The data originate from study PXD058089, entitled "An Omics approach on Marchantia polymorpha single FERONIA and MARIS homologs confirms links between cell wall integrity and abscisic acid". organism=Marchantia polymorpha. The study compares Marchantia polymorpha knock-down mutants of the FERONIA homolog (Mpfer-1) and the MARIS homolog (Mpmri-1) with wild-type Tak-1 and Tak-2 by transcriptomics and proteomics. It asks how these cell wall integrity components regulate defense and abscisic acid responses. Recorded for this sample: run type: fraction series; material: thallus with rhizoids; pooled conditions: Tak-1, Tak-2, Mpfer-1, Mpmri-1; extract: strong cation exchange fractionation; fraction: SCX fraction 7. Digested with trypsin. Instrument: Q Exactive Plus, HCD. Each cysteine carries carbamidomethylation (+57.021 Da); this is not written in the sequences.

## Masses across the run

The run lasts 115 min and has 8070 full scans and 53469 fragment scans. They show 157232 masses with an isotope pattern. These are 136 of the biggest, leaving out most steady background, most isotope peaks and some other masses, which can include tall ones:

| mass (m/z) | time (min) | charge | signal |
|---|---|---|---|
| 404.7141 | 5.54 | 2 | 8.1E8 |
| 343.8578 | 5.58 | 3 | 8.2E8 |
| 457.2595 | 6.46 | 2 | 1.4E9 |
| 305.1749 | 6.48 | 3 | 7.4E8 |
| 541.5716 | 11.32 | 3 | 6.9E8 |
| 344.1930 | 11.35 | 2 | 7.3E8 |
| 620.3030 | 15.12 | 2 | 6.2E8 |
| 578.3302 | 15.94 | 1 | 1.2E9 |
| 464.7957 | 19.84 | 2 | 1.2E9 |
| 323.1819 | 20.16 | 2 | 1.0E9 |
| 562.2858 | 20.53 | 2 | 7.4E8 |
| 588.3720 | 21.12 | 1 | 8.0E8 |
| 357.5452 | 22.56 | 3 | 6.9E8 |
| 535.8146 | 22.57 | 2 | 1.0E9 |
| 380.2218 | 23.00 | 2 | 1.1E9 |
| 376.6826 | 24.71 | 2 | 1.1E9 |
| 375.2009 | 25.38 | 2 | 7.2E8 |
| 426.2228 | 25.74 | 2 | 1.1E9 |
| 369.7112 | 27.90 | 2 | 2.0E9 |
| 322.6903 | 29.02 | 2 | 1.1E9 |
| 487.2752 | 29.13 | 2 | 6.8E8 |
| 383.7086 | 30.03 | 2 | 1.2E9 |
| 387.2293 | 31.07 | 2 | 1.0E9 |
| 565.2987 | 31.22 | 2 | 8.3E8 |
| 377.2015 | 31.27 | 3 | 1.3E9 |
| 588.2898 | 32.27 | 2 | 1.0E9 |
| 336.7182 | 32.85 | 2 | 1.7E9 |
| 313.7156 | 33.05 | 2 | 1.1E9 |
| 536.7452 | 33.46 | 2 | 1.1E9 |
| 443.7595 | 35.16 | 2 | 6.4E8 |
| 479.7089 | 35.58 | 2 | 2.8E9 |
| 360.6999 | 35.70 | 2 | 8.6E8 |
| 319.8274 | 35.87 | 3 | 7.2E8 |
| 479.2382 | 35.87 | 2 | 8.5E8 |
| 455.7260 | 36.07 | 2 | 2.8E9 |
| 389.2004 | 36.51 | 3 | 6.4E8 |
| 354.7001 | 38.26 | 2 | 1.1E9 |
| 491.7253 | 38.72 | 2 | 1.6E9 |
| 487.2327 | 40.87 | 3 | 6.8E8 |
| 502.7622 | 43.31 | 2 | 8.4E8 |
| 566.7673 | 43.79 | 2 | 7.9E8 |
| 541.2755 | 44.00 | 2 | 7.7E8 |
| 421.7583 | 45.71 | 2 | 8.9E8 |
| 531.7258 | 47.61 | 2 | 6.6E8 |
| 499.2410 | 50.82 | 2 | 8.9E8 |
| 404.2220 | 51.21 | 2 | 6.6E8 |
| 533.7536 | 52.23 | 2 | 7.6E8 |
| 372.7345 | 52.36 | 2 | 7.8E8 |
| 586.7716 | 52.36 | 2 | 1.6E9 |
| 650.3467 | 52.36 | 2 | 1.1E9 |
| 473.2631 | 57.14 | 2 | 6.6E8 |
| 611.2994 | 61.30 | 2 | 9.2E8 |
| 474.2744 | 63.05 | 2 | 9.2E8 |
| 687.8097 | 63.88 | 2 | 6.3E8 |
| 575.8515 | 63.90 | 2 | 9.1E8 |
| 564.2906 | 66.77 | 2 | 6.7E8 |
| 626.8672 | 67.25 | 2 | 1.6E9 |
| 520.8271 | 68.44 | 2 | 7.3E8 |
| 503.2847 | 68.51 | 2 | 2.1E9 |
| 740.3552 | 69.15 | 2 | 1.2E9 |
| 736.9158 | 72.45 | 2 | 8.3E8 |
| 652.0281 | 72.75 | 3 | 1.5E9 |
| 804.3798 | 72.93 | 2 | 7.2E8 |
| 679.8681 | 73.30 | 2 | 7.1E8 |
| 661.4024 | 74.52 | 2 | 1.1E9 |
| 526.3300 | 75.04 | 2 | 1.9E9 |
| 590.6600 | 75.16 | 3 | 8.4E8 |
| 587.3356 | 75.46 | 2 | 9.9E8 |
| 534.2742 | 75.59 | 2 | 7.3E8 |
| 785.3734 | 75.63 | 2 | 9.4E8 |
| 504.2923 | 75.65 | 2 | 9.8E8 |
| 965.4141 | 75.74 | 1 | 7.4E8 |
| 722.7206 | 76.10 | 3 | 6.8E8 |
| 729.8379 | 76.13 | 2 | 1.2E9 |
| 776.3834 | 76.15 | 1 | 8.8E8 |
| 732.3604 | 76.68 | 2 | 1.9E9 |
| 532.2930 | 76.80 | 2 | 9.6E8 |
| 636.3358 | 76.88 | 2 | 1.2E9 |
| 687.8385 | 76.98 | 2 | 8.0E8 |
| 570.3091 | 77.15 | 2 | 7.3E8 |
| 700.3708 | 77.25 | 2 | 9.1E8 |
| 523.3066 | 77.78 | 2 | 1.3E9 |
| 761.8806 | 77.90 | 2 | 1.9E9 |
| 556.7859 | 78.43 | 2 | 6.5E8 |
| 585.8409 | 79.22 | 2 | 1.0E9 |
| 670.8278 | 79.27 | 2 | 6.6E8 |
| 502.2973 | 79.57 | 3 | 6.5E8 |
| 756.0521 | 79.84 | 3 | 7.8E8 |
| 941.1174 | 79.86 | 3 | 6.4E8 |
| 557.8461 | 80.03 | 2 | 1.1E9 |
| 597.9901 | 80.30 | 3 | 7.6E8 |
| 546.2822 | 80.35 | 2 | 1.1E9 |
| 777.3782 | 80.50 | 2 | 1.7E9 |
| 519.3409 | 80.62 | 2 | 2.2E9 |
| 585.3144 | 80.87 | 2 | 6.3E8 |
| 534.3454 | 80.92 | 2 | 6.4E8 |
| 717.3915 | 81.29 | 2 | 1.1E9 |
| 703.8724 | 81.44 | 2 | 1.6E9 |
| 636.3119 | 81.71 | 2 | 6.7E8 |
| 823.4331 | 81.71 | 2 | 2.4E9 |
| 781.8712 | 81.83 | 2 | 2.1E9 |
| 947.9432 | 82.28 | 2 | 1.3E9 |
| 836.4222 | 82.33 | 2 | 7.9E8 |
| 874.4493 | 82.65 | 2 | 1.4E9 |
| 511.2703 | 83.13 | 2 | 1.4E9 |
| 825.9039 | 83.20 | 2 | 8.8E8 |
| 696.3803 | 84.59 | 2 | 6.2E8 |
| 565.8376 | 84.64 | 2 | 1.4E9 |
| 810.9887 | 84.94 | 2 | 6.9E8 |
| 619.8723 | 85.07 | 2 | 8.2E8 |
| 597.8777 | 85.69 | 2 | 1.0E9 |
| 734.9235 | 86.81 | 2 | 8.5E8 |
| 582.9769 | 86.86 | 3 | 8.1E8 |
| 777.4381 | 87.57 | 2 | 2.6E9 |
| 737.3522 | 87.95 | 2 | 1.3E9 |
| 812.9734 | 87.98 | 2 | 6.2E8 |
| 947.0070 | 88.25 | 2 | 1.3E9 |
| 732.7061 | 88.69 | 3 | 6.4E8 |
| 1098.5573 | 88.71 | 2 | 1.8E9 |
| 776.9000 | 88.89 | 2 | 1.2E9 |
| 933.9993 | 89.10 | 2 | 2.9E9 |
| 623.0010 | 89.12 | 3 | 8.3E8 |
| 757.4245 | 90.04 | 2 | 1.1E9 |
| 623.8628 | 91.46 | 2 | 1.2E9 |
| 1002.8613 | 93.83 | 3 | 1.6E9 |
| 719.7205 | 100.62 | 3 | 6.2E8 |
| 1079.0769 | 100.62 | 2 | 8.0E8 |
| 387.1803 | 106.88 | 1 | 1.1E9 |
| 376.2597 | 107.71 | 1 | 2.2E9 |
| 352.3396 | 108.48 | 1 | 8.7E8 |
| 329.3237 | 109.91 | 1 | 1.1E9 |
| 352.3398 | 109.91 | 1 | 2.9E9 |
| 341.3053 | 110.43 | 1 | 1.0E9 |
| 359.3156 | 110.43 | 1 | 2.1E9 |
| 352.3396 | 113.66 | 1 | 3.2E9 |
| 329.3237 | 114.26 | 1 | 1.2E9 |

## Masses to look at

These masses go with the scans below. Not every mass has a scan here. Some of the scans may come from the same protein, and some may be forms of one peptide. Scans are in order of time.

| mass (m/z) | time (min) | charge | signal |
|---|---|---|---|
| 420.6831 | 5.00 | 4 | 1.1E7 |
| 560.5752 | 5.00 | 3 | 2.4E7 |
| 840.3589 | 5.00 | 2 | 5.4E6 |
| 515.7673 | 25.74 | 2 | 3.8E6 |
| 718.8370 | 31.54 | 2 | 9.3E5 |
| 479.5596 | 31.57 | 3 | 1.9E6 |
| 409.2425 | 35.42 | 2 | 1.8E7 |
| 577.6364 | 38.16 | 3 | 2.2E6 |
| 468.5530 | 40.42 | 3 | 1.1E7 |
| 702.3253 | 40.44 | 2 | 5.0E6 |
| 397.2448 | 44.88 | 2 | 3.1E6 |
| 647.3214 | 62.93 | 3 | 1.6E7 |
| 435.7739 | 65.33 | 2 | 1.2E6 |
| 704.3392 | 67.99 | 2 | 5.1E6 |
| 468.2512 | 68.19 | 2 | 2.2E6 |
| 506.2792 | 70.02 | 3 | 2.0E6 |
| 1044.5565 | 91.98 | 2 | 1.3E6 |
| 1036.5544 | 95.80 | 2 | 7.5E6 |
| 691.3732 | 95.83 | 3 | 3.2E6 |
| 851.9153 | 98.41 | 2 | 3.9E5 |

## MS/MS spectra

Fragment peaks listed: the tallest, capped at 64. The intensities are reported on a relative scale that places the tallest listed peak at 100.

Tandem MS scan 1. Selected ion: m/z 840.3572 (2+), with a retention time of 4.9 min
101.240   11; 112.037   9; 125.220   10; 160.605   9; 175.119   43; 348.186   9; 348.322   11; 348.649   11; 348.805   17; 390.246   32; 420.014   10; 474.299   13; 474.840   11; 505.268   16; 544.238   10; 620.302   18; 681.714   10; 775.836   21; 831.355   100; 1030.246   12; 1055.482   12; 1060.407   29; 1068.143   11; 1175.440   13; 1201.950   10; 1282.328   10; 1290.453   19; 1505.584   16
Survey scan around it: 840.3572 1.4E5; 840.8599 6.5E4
Peak annotations: y1 +R = 175.12, y3 +SK = 390.25, y4 +D = 505.27, y5 +D = 620.30, y13++ = 775.84, b4 = 544.24, b9 = 1060.41, b10 +D = 1175.44, b11 +D = 1290.45, b13 +SK = 1505.58, precursor-H2O++ = 831.36
What it could be:
- EREETENGDDDSKR (fairly confident)
Protein: Uncharacterized protein (AXG93_339s1010, A0A176WAW9)

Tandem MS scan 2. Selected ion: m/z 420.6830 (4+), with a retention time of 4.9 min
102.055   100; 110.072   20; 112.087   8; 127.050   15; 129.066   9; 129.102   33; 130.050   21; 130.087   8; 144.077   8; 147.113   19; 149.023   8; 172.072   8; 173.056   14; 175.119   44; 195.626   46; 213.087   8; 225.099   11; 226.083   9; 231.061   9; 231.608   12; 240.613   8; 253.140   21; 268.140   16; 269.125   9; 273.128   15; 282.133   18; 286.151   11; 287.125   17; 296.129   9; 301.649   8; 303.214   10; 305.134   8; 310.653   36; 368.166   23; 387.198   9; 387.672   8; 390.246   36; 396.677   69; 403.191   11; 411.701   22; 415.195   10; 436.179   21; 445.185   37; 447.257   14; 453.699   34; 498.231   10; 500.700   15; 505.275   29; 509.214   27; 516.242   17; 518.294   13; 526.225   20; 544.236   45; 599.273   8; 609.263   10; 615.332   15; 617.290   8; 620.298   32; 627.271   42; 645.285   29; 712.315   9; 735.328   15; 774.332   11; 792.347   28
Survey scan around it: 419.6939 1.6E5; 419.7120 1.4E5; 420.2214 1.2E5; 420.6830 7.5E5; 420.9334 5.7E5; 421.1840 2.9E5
Same neutral mass as scan 1, in a different charge state and at about the same time. Recurring here: that scan's b4, y1, y3, y4 and y5.
Peak annotations: y1 +R = 175.12, y2 +K = 303.21, y3 +S = 390.25, y3++ = 195.63, y4 +D = 505.28, y4++ = 253.14, y5 +D = 620.30, y5++ = 310.65, y6 +D = 735.33, y6++ = 368.17, y7 +G = 792.35, y7++ = 396.68, y8++ +N = 453.70, b2 +ER = 286.15, b3 +E = 415.20, b4 +E = 544.24, b5 +T = 645.29, b6 +E = 774.33, b6++ = 387.67, y5-H2O++ = 301.65, y8-NH3++ = 445.19, y9-H2O++ = 509.21, b2-H2O = 268.14, b2-NH3 = 269.13, b4-H2O = 526.23, b5-H2O = 627.27, b7-NH3++ = 436.18, a1 = 102.06, a3 = 387.20, a4 = 516.24, a5 = 617.29, NG-CO internal = 144.08, NG internal = 172.07, GD internal = 173.06, DD internal = 231.06, Imm-R-NH3 = 112.09
What it could be:
- EREETENGDDDSKR (confident)
Protein: Uncharacterized protein (AXG93_339s1010, A0A176WAW9)

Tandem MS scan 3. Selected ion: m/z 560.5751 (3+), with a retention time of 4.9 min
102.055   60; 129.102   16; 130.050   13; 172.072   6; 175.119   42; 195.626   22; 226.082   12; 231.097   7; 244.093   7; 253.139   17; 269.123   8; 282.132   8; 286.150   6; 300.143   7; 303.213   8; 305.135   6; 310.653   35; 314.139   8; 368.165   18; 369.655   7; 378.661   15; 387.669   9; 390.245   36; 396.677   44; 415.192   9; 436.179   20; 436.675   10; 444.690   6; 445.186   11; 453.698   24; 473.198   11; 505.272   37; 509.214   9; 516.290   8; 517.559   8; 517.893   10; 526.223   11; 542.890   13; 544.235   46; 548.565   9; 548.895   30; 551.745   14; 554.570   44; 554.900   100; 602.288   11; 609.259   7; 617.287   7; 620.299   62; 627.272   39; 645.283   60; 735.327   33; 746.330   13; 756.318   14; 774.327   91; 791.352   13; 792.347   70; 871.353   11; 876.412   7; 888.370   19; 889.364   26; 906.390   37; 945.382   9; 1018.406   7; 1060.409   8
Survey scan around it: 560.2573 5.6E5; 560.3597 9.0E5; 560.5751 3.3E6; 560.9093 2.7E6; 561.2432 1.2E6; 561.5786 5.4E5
Same neutral mass as scan 2, at another charge and at about the same time. Shared peaks include scan 2's y4++, y5, y5++, y6, y6++, y7, y7++ and y8++.
Peak annotations: y1 +R = 175.12, y2 +K = 303.21, y3 +S = 390.25, y3++ = 195.63, y4 +D = 505.27, y4++ = 253.14, y5 +D = 620.30, y5++ = 310.65, y6 +D = 735.33, y6++ = 368.17, y7 +G = 792.35, y7++ = 396.68, y8 +N = 906.39, y8++ = 453.70, y13+++ = 517.56, b2 +ER = 286.15, b3 +E = 415.19, b4 +E = 544.24, b5 +T = 645.28, b6 +E = 774.33, b6++ = 387.67, b7 +N = 888.37, b7++ = 444.69, b8 +G = 945.38, b8++ = 473.20, b9 +D = 1060.41, y5-H2O = 602.29, y8-NH3 = 889.36, y8-NH3++ = 445.19, y9-NH3 = 1018.41, y9-H2O++ = 509.21, b2-NH3 = 269.12, b4-H2O = 526.22, b5-H2O = 627.27, b5-H2O++ = 314.14, b6-H2O = 756.32, b6-H2O++ = 378.66, b7-NH3++ = 436.18, a1 = 102.06, a5 = 617.29, a6 = 746.33, precursor-H2O+++ = 554.57, precursor-NH3+++ = 554.90, NG internal = 172.07, EN-H2O internal = 226.08, ET internal = 231.10, EN internal = 244.09, y13+++ 13C = 517.89
What it could be:
- EREETENGDDDSKR (confident)
Protein: Uncharacterized protein (AXG93_339s1010, A0A176WAW9)

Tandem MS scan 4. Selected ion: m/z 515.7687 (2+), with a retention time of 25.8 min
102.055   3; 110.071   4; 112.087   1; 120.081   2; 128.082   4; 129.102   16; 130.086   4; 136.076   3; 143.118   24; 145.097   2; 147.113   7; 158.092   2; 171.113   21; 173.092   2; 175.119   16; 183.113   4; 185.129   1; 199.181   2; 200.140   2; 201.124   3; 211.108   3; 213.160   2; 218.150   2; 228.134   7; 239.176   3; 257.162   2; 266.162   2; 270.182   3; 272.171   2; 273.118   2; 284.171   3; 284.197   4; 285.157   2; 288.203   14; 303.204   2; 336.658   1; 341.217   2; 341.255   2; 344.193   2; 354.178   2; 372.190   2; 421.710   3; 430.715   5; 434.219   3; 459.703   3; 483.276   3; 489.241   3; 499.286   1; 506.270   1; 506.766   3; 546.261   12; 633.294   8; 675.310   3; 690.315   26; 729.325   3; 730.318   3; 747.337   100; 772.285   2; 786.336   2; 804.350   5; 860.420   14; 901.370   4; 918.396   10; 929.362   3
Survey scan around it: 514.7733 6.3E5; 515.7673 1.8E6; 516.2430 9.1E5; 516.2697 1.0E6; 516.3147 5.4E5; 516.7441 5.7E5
Peak annotations: y1 +R = 175.12, y4 +GQE = 489.24, y5 +G = 546.26, y6 +S = 633.29, y7 +G = 690.32, y8 +G = 747.34, y9 +I = 860.42, y9++ = 430.72, b2 +GL = 171.11, b3 +I = 284.20, b4 +G = 341.22, y1-NH3 = 158.09, y7-H2O++ = 336.66, y8-H2O = 729.33, y9-H2O++ = 421.71, a2 = 143.12, precursor-H2O++ = 506.77, IGG internal = 228.13, Imm-E = 102.06, Imm-R-NH3 = 112.09
What it could be:
- GLIGGSGGQER (confident)
Protein: AAA+ ATPase domain-containing protein (AXG93_3559s1040, A0A176WL01)

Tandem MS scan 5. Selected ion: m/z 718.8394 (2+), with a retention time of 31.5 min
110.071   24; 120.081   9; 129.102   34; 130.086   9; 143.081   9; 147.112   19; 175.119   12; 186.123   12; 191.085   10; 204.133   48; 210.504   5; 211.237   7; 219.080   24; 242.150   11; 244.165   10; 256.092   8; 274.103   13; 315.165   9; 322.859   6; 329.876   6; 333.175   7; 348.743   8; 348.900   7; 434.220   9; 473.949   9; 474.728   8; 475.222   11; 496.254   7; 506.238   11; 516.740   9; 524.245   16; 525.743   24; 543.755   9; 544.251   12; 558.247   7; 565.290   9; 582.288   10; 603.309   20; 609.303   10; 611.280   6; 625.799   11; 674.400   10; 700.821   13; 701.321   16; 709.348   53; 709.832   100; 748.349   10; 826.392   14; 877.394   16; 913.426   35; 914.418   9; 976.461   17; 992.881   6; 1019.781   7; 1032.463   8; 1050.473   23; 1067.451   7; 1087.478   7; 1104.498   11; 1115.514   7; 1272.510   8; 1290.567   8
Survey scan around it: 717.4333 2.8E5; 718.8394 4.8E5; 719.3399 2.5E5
Peak annotations: y1 +K = 147.11, y2 +G = 204.13, y3 +E = 333.18, y4 +T = 434.22, y8 = 826.39, y9 +S = 913.43, y10 +H = 1050.47, y10++ = 525.74, y11++ +L = 582.29, y12++ +S = 625.80, b3 +EGS = 274.10, b5 +LH = 524.25, b6 +S = 611.28, b11 = 1104.50, b13 +EG = 1290.57, y1-H2O = 129.10, y1-NH3 = 130.09, y2-H2O = 186.12, y3-H2O = 315.17, y10-H2O = 1032.46, y10-H2O++ = 516.74, b3-H2O = 256.09, b5-H2O = 506.24, a5 = 496.25, precursor-H2O++ = 709.83, Imm-H = 110.07, Imm-F = 120.08
What it could be:
- EGSLHSASSFTEGK (confident)
Protein: 1,3-beta-glucan synthase (MARPO_0031s0080, A0A2R6X7M5)

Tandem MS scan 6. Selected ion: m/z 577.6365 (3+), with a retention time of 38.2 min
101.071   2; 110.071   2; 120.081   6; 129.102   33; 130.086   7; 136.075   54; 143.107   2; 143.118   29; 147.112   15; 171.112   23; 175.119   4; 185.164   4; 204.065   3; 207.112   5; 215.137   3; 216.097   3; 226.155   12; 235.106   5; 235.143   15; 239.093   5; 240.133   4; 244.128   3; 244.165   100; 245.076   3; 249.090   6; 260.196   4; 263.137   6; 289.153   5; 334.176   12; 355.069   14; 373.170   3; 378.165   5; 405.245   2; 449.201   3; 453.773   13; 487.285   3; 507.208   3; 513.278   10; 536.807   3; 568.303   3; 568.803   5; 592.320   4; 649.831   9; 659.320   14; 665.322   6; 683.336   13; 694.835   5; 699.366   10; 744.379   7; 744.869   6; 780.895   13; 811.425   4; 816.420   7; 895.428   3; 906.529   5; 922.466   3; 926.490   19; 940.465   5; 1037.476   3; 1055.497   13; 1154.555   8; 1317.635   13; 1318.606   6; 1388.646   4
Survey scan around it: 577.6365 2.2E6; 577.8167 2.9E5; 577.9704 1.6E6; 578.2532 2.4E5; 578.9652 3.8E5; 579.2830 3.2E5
Peak annotations: y1 +K = 147.11, y2 +P = 244.17, y4 +KD = 487.29, y9 = 926.49, y11++ +EK = 592.32, y12++ +D = 649.83, y13++ +V = 699.37, y14++ +Y = 780.90, y15++ +A = 816.42, b2 +VA = 171.11, b3 +Y = 334.18, b14++ = 744.38, y1-H2O = 129.10, y1-NH3 = 130.09, y2-H2O = 226.16, y4-H2O++ = 235.14, y8-H2O = 811.43, a2 = 143.12, AY-CO internal = 207.11, AY internal = 235.11, DK internal = 244.13, DE internal = 245.08, YV internal = 263.14, DEK internal = 373.17, YVD internal = 378.17, AYVD internal = 449.20, YVDE internal = 507.21, Imm-Y = 136.08
What it could be:
- VAYVDEKPGLGDKDPK (confident)
Protein: 1,3-beta-glucan synthase (MARPO_0031s0080, A0A2R6X7M5)

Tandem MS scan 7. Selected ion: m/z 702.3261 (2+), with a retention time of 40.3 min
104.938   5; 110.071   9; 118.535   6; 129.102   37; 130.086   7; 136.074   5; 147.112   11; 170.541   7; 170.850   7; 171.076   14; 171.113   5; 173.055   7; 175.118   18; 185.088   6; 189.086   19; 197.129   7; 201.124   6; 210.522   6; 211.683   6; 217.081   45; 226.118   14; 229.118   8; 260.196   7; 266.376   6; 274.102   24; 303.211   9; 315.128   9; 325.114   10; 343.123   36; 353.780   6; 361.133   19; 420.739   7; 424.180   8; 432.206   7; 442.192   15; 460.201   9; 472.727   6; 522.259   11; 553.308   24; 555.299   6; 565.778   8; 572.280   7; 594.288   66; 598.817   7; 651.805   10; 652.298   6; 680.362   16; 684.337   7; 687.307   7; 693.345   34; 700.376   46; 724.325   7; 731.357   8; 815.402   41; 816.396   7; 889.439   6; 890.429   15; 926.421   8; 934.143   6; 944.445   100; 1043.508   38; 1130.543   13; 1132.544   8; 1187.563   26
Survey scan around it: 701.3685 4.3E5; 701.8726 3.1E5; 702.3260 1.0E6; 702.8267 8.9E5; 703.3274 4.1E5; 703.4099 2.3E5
Peak annotations: y1 +K = 147.11, y2 +R = 303.21, y4 +SY = 553.31, y5 +F = 700.38, y6 +D = 815.40, y7 +E = 944.45, y7++ = 472.73, y8 +V = 1043.51, y8++ = 522.26, y9 +S = 1130.54, y9++ = 565.78, y10 +G = 1187.56, y10++ = 594.29, y11++ +D = 651.81, b2 +TD = 217.08, b3 +G = 274.10, b4 +S = 361.13, b5 +V = 460.20, y1-H2O = 129.10, y1-NH3 = 130.09, y7-H2O = 926.42, b4-H2O = 343.12, b5-H2O = 442.19, a2 = 189.09, a5 = 432.21, DG internal = 173.06, VE-CO internal = 201.12, VE internal = 229.12, Imm-Y = 136.07
What it could be:
- TDGSVEDFSYRK (confident)
Protein: Uncharacterized protein (AXG93_339s1010, A0A176WAW9)

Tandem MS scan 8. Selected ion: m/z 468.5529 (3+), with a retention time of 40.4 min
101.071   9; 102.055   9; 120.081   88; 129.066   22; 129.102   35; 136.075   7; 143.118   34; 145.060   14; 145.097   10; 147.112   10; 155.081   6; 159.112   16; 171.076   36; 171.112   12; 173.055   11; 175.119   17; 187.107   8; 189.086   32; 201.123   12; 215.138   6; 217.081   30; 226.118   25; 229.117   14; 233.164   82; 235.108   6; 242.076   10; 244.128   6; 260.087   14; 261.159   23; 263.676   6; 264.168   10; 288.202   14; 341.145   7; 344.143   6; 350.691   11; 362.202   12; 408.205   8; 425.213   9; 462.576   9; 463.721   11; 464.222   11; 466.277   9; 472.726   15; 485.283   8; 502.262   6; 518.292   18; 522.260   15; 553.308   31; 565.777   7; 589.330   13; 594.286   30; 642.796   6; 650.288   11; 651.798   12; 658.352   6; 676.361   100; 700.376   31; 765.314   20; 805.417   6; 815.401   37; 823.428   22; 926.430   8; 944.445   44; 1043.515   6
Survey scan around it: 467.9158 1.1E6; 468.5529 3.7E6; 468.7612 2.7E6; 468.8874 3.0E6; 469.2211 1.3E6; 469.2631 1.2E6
The same neutral mass as scan 7, at another charge and at about the same time. Recurring here: scan 7's y6, y7, y7++, y8, y8++, y9++, y10++ and y11++.
Peak annotations: y1 +K = 147.11, y3 +YR = 466.28, y4 +S = 553.31, y5 +F = 700.38, y5++ = 350.69, y6 +D = 815.40, y6++ = 408.21, y7 +E = 944.45, y7++ = 472.73, y8 +V = 1043.52, y8++ = 522.26, y9++ +S = 565.78, y10++ +G = 594.29, y11++ +D = 651.80, b2 +TD = 217.08, y1-H2O = 129.10, y7-H2O = 926.43, y7-H2O++ = 463.72, y11-H2O++ = 642.80, a2 = 189.09, GSV-H2O internal = 226.12, DGS-H2O internal = 242.08, GSV internal = 244.13, DGS internal = 260.09, VED internal = 344.14, Imm-E = 102.06, Imm-F = 120.08, Imm-Y = 136.08, y7-H2O++ 13C = 464.22
What it could be:
- TDGSVEDFSYRK (confident)
Protein: Uncharacterized protein (AXG93_339s1010, A0A176WAW9)
Probably co-isolated: LFSAGVGSAK, charge 2, m/z 468.76; its peaks: b2 = 261.16, y4 = 362.20, y6 = 518.29, y7 = 589.33, y8 = 676.36, y9 = 823.43

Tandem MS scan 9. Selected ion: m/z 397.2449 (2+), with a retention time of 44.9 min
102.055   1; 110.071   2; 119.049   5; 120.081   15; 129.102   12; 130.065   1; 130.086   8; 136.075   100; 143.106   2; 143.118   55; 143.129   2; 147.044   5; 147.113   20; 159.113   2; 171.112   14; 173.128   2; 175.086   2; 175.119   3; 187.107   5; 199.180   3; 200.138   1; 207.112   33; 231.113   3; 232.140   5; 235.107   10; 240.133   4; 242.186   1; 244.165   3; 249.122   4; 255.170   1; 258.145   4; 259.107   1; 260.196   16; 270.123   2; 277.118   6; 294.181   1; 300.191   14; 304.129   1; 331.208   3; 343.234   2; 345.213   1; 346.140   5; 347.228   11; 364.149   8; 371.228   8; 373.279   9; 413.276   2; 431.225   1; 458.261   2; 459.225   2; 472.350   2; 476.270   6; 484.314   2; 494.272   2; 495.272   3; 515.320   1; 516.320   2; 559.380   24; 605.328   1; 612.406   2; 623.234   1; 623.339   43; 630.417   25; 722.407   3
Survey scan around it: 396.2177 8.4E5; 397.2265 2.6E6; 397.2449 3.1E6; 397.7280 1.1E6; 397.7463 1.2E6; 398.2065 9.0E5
Peak annotations: y1 +K = 147.11, y2 +I = 260.20, y3 +L = 373.28, y4 +V = 472.35, y5 +S = 559.38, y6 +A = 630.42, b2 +YA = 235.11, y1-H2O = 129.10, y1-NH3 = 130.09, y2-H2O = 242.19, y6-H2O = 612.41, b3-H2O = 304.13, a2 = 207.11, SV-CO internal = 159.11, SV internal = 187.11, ASV-H2O internal = 240.13, ASV internal = 258.15, SVL internal = 300.19, ASVL internal = 371.23, SVLI internal = 413.28, Imm-Y = 136.08
What it could be:
- YASVLIK (confident)
Protein: 1,3-beta-glucan synthase (MARPO_0031s0080, A0A2R6X7M5)

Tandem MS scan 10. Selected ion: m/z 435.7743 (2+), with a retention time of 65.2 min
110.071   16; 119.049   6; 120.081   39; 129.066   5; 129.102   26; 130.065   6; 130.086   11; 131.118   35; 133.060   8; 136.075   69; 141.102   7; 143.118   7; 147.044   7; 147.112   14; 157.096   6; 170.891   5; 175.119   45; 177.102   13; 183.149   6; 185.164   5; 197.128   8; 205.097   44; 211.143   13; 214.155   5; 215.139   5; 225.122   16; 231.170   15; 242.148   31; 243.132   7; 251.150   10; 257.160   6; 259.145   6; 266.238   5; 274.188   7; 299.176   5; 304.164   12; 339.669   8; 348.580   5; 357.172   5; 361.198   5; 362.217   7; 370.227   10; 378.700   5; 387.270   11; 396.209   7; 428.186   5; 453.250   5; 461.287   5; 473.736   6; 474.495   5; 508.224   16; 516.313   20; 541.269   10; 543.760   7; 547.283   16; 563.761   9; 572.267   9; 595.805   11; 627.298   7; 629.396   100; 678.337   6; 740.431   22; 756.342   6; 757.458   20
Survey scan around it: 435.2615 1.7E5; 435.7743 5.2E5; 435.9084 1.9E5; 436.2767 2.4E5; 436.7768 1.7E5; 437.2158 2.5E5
Peak annotations: y1 +R = 175.12, y2 +V = 274.19, y3 +I = 387.27, y4 +E = 516.31, y5 +L = 629.40, y6 +Q = 757.46, b2 +LQ = 242.15, y2-NH3 = 257.16, y6-NH3 = 740.43, y6-H2O++ = 370.23, b2-NH3 = 225.12, a2 = 214.16
What it could be:
- LQLEIVR (confident)
Protein: 1,3-beta-glucan synthase (MARPO_0031s0080, A0A2R6X7M5)

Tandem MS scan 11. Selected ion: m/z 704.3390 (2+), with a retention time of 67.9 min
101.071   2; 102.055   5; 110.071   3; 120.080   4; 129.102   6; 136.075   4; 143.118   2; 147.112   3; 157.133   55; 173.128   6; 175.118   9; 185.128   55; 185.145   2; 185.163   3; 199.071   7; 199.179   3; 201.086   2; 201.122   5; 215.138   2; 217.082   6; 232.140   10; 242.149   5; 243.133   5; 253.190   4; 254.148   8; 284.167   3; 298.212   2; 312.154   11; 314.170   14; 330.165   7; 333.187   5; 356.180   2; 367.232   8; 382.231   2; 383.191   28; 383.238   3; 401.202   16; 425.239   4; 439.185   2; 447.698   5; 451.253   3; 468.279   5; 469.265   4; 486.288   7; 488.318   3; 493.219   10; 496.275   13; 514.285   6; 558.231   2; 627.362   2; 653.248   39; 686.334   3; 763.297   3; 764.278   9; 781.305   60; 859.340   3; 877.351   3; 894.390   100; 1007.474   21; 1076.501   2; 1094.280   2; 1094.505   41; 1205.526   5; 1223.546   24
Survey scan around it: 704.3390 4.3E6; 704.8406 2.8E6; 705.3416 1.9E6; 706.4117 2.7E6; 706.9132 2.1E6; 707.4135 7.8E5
Peak annotations: y1 +R = 175.12, y2 +G = 232.14, y3 +T = 333.19, y4 +C = 493.22, y5 +C = 653.25, y6 +Q = 781.31, y7 +L = 894.39, y7++ = 447.70, y8 +I = 1007.47, y9 +S = 1094.51, y10 +E = 1223.55, b2 +AL = 185.13, b3 +E = 314.17, b4 +S = 401.20, b5 +I = 514.29, y6-H2O = 763.30, y6-NH3 = 764.28, y7-NH3++ = 439.19, y9-H2O = 1076.50, y10-H2O = 1205.53, b4-H2O = 383.19, b5-H2O = 496.28, a2 = 157.13, a5 = 486.29, SI-CO internal = 173.13, ES-H2O internal = 199.07, SI internal = 201.12, LE-CO internal = 215.14, ES internal = 217.08, LQ internal = 242.15, LE internal = 243.13, LES-H2O internal = 312.15, LES internal = 330.17, Imm-Q = 101.07, Imm-E = 102.06
What it could be:
- ALESILQCCTGR (confident)
Protein: Uncharacterized protein (Mp_5g09440, A0AAF6BGL2)

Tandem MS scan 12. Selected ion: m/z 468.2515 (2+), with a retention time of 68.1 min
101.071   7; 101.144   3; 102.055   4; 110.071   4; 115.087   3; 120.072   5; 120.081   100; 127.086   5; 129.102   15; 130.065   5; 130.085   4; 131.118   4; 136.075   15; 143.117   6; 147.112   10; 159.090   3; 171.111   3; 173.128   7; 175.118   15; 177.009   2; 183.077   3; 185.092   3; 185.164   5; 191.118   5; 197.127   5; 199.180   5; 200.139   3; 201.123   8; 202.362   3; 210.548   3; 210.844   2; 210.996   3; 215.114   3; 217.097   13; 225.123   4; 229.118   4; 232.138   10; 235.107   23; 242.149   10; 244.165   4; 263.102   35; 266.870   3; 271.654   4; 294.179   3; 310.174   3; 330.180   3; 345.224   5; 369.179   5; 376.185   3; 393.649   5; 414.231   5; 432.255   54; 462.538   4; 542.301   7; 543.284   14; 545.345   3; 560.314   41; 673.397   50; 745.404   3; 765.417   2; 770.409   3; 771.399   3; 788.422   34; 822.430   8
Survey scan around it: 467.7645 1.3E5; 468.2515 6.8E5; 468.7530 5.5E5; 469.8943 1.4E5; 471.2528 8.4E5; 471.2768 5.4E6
Peak annotations: y1 +R = 175.12, y2 +G = 232.14, y3 +I = 345.22, y4 +S = 432.26, y5 +Q = 560.31, y6 +L = 673.40, y7 +D = 788.42, b2 +FD = 263.10, b3 +L = 376.19, y2-NH3 = 215.11, y5-H2O = 542.30, y5-NH3 = 543.28, y5-H2O++ = 271.65, y7-H2O = 770.41, y7-NH3 = 771.40, a2 = 235.11, IG-CO internal = 143.12, IG internal = 171.11, SI-CO internal = 173.13, SI internal = 201.12, DL internal = 229.12, LQ internal = 242.15, Imm-Q = 101.07, Imm-F = 120.08
What it could be:
- FDLQSIGR (confident)
Protein: AAA+ ATPase domain-containing protein (AXG93_3559s1040, A0A176WL01)

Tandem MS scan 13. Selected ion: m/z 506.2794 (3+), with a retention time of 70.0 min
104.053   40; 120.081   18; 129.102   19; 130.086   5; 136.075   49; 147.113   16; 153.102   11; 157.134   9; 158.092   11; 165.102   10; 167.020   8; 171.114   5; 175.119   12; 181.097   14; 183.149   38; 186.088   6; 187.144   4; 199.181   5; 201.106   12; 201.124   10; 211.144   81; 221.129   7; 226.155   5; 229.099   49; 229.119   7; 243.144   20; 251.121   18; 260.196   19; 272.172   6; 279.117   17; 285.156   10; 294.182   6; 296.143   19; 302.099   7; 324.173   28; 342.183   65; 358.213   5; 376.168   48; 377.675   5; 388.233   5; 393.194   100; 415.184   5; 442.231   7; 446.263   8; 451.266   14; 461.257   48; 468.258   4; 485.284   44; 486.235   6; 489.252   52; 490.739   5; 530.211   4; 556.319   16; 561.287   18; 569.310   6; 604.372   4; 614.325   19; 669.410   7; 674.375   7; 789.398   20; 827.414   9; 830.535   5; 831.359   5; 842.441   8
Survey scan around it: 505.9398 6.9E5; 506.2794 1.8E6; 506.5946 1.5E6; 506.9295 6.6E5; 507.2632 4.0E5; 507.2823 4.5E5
Peak annotations: y1 +K = 147.11, y2 +I = 260.20, y4 +AD = 446.26, y5 +D = 561.29, y6 +L = 674.38, y7 +D = 789.40, b2 +KP = 226.16, b4 +PQ = 451.27, b5 +Y = 614.33, b7 +LD = 842.44, y1-H2O = 129.10, y1-NH3 = 130.09, b3-H2O++ = 153.10, Imm-Y = 136.08
What it could be:
- KPPQYLDLDADIK with an M+1 precursor (fairly confident)
Protein: AAA+ ATPase domain-containing protein (AXG93_3559s1040, A0A176WL01)

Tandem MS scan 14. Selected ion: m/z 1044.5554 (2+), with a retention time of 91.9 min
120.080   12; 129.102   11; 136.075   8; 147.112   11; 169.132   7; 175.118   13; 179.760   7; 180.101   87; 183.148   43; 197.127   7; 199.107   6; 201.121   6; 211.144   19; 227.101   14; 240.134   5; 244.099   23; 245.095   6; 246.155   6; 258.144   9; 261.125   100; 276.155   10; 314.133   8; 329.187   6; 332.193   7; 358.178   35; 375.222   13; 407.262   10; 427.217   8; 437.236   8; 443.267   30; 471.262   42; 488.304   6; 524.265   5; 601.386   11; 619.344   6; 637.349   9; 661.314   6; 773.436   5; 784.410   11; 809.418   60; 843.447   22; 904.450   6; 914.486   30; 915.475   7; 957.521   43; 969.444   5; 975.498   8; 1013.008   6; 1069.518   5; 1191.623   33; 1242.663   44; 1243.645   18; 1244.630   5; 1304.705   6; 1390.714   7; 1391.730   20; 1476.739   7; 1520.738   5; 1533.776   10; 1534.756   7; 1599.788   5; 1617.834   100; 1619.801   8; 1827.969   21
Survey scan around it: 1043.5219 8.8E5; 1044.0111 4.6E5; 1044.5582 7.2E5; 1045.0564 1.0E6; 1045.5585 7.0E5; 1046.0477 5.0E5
Peak annotations: y1 +K = 147.11, y2 +E = 276.16, y3 +V = 375.22, y4 +I = 488.30, y5 +L = 601.39, y7 +GD = 773.44, y9 +PS = 957.52, y11 +FS = 1191.62, y12 +L = 1304.71, y13 +S = 1391.73, y15 +PE = 1617.83, y15++ = 809.42, y17 +PL = 1827.97, y17++ = 914.49, b2 +LM[Oxidation] = 261.13, b3 +P = 358.18, b4 +L = 471.26, y1-H2O = 129.10, y2-H2O = 258.14, y8-NH3 = 843.45, b2-CH4SO = 197.13, b4-CH4SO = 407.26, a4 = 443.27, PL-CO internal = 183.15, PE-CO internal = 199.11, SL internal = 201.12, PL internal = 211.14, PE internal = 227.10, M[Oxidation]P internal = 245.10, PES internal = 314.13, LPES internal = 427.22, PLPE internal = 437.24, PLPESL internal = 637.35, PESLFS internal = 661.31, Imm-F = 120.08
What it could be:
- LM[Oxidation]PLPESLFSPSGDLIVEK (confident)
Protein: Uncharacterized protein (AXG93_339s1010, A0A176WAW9)

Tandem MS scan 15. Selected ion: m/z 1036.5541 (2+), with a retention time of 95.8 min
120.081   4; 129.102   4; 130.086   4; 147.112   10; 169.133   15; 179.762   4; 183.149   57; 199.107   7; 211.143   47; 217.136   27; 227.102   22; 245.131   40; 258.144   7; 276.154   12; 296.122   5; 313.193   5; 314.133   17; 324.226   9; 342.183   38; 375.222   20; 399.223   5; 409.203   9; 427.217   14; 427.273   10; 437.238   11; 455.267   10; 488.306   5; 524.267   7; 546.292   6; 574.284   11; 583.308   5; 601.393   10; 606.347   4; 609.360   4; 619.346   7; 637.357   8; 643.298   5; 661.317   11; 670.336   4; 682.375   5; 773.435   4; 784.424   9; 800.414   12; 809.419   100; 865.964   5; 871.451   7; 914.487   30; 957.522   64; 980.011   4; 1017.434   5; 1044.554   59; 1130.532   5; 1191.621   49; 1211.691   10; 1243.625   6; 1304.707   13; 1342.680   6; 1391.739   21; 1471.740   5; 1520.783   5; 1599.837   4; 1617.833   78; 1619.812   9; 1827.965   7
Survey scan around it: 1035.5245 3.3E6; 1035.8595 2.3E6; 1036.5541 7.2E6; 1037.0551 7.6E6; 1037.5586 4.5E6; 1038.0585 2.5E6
Relative to scan 14, this peptide measures about 16.00 Da lighter. Recurring here: that scan's y9, y11, y12, y13, y15, y15++, y17 and y17++. Moved by the same mass: that scan's b3 to 342.18, b4 to 455.27.
Peak annotations: y1 +K = 147.11, y2 +E = 276.15, y3 +V = 375.22, y4 +I = 488.31, y5 +L = 601.39, y7 +GD = 773.44, y9 +PS = 957.52, y10 +S = 1044.55, y11 +F = 1191.62, y12 +L = 1304.71, y13 +S = 1391.74, y14 +E = 1520.78, y15 +P = 1617.83, y15++ = 809.42, y16++ +L = 865.96, y17 +P = 1827.97, y17++ = 914.49, y18++ +M = 980.01, b2 +LM = 245.13, b3 +P = 342.18, b4 +L = 455.27, y1-H2O = 129.10, y1-NH3 = 130.09, y2-H2O = 258.14, y15-H2O++ = 800.41, a2 = 217.14, a4 = 427.27, PL-CO internal = 183.15, PE-CO internal = 199.11, PL internal = 211.14, PE internal = 227.10, PES-H2O internal = 296.12, PES internal = 314.13, GDLI internal = 399.22, LPES internal = 427.22, PLPE internal = 437.24, PLPES internal = 524.27, PESLF internal = 574.28, PSGDLI internal = 583.31, PLPESL internal = 637.36, PESLFS internal = 661.32, Imm-F = 120.08
What it could be:
- LMPLPESLFSPSGDLIVEK (confident)
Protein: Uncharacterized protein (AXG93_339s1010, A0A176WAW9)

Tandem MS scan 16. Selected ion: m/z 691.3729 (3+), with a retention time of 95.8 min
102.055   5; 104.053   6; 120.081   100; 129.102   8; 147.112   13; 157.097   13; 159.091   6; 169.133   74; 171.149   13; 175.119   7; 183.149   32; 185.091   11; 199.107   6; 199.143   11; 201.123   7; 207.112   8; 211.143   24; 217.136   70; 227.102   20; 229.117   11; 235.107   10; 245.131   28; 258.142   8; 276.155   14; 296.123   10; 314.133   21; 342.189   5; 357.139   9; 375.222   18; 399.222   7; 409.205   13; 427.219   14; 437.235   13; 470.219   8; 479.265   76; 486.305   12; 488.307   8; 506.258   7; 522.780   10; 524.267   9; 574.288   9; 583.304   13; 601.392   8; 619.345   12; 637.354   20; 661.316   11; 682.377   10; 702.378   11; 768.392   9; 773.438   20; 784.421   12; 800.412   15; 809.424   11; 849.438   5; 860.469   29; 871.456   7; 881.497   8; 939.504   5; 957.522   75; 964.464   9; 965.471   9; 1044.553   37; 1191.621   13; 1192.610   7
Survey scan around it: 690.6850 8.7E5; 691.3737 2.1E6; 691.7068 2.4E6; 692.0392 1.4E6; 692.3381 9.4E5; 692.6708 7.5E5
Same neutral mass as scan 15, in a different charge state and at about the same time. The peaks in common include scan 15's y3, y4, y5, y7, y9, y10, y11 and y15++.
Peak annotations: y1 +K = 147.11, y2 +E = 276.16, y3 +V = 375.22, y4 +I = 488.31, y5 +L = 601.39, y7 +GD = 773.44, y8 +S = 860.47, y9 +P = 957.52, y9++ = 479.27, y10 +S = 1044.55, y10++ = 522.78, y11 +F = 1191.62, y15++ = 809.42, b2 +LM = 245.13, b7 = 768.39, y1-H2O = 129.10, y2-H2O = 258.14, y9-H2O = 939.50, y15-H2O++ = 800.41, a2 = 217.14, SP-CO internal = 157.10, PL-CO internal = 183.15, SP internal = 185.09, PE-CO internal = 199.11, SL internal = 201.12, FS-CO internal = 207.11, PL internal = 211.14, PE internal = 227.10, DL internal = 229.12, FS internal = 235.11, PES-H2O internal = 296.12, PES internal = 314.13, PSGD internal = 357.14, GDLI internal = 399.22, LPES internal = 427.22, PLPE internal = 437.24, PSGDL internal = 470.22, PLPES internal = 524.27, PESLF internal = 574.29, PSGDLI internal = 583.30, PLPESL internal = 637.35, PESLFS internal = 661.32, Imm-E = 102.06, Imm-M = 104.05, Imm-F = 120.08
What it could be:
- LMPLPESLFSPSGDLIVEK (confident)
Protein: Uncharacterized protein (AXG93_339s1010, A0A176WAW9)

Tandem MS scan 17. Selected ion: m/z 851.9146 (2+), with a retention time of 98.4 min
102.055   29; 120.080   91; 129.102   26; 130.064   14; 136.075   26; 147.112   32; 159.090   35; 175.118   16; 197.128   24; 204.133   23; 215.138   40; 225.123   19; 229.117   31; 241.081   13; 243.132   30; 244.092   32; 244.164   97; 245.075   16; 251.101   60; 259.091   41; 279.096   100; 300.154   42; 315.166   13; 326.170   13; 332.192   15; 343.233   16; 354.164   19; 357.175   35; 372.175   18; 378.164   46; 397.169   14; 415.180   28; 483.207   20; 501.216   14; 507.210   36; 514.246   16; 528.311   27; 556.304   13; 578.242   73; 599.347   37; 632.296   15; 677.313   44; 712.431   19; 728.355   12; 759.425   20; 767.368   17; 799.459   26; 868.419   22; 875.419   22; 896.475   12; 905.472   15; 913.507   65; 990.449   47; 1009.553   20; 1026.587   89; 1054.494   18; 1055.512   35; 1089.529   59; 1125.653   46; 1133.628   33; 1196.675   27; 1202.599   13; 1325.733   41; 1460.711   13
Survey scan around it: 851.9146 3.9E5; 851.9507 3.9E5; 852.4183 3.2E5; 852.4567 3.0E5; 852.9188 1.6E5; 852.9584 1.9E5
Peak annotations: y1 +K = 147.11, y6 = 728.36, y7 +F = 875.42, y8 +D = 990.45, y10 +IV = 1202.60, b2 +EL = 243.13, b3 +E = 372.18, b4 +E = 501.22, y1-H2O = 129.10, y3-H2O = 315.17, b2-H2O = 225.12, b3-H2O = 354.16, b4-H2O = 483.21, a1 = 102.06, a2 = 215.14, Imm-F = 120.08
What it could be:
- ELEEIVDFFTFGEK (confident)
Protein: AAA+ ATPase domain-containing protein (AXG93_3559s1040, A0A176WL01)
Probably co-isolated: DYVEAVLNSLAANVPK, charge 2, m/z 851.96; its peaks: y2 = 244.16, b2 = 279.10, y3 = 343.23, b3 = 378.16, y5 = 528.31, b5 = 578.24, y6 = 599.35, b6 = 677.31, y7 = 712.43, y8 = 799.46, y9 = 913.51, y10 = 1026.59, y11 = 1125.65, y13 = 1325.73

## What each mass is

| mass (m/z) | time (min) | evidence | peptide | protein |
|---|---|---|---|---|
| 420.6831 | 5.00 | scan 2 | EREETENGDDDSKR | Uncharacterized protein (A0A176WAW9) |
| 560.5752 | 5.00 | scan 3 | EREETENGDDDSKR | Uncharacterized protein (A0A176WAW9) |
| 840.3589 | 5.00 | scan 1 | EREETENGDDDSKR | Uncharacterized protein (A0A176WAW9) |
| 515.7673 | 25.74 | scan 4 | GLIGGSGGQER | AAA+ ATPase domain-containing protein (A0A176WL01) |
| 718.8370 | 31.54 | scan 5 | EGSLHSASSFTEGK | 1,3-beta-glucan synthase (A0A2R6X7M5) |
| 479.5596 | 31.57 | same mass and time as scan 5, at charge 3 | EGSLHSASSFTEGK | 1,3-beta-glucan synthase (A0A2R6X7M5) |
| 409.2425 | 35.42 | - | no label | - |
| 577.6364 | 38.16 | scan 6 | VAYVDEKPGLGDKDPK | 1,3-beta-glucan synthase (A0A2R6X7M5) |
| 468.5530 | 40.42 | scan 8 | TDGSVEDFSYRK | Uncharacterized protein (A0A176WAW9) |
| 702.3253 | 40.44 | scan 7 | TDGSVEDFSYRK | Uncharacterized protein (A0A176WAW9) |
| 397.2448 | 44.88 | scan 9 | YASVLIK | 1,3-beta-glucan synthase (A0A2R6X7M5) |
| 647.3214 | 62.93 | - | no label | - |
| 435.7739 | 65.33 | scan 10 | LQLEIVR | 1,3-beta-glucan synthase (A0A2R6X7M5) |
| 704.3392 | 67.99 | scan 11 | ALESILQCCTGR | Uncharacterized protein (A0AAF6BGL2) |
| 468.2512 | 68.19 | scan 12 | FDLQSIGR | AAA+ ATPase domain-containing protein (A0A176WL01) |
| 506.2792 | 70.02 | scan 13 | KPPQYLDLDADIK with an M+1 precursor | AAA+ ATPase domain-containing protein (A0A176WL01) |
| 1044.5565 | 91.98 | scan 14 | LM[Oxidation]PLPESLFSPSGDLIVEK | Uncharacterized protein (A0A176WAW9) |
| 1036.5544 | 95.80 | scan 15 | LMPLPESLFSPSGDLIVEK | Uncharacterized protein (A0A176WAW9) |
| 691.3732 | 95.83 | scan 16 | LMPLPESLFSPSGDLIVEK | Uncharacterized protein (A0A176WAW9) |
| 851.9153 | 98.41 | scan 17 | ELEEIVDFFTFGEK | AAA+ ATPase domain-containing protein (A0A176WL01) |

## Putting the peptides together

- Scans 1, 2, 3, 7, 8, 14, 15 and 16: 3 peptides of Uncharacterized protein (AXG93_339s1010, A0A176WAW9). These scans cover residues 145-158, 253-264 and 269-287 of its 346 residues.
- Scans 4, 12, 13 and 17: 4 peptides of AAA+ ATPase domain-containing protein (AXG93_3559s1040, A0A176WL01). These scans cover residues 508-520, 533-546, 631-641 and 825-832 of its 988 residues.
- Scans 5, 6, 9 and 10: 4 peptides of 1,3-beta-glucan synthase (MARPO_0031s0080, A0A2R6X7M5). These scans cover residues 119-125, 1078-1091, 1147-1162 and 1164-1170 of its 1821 residues.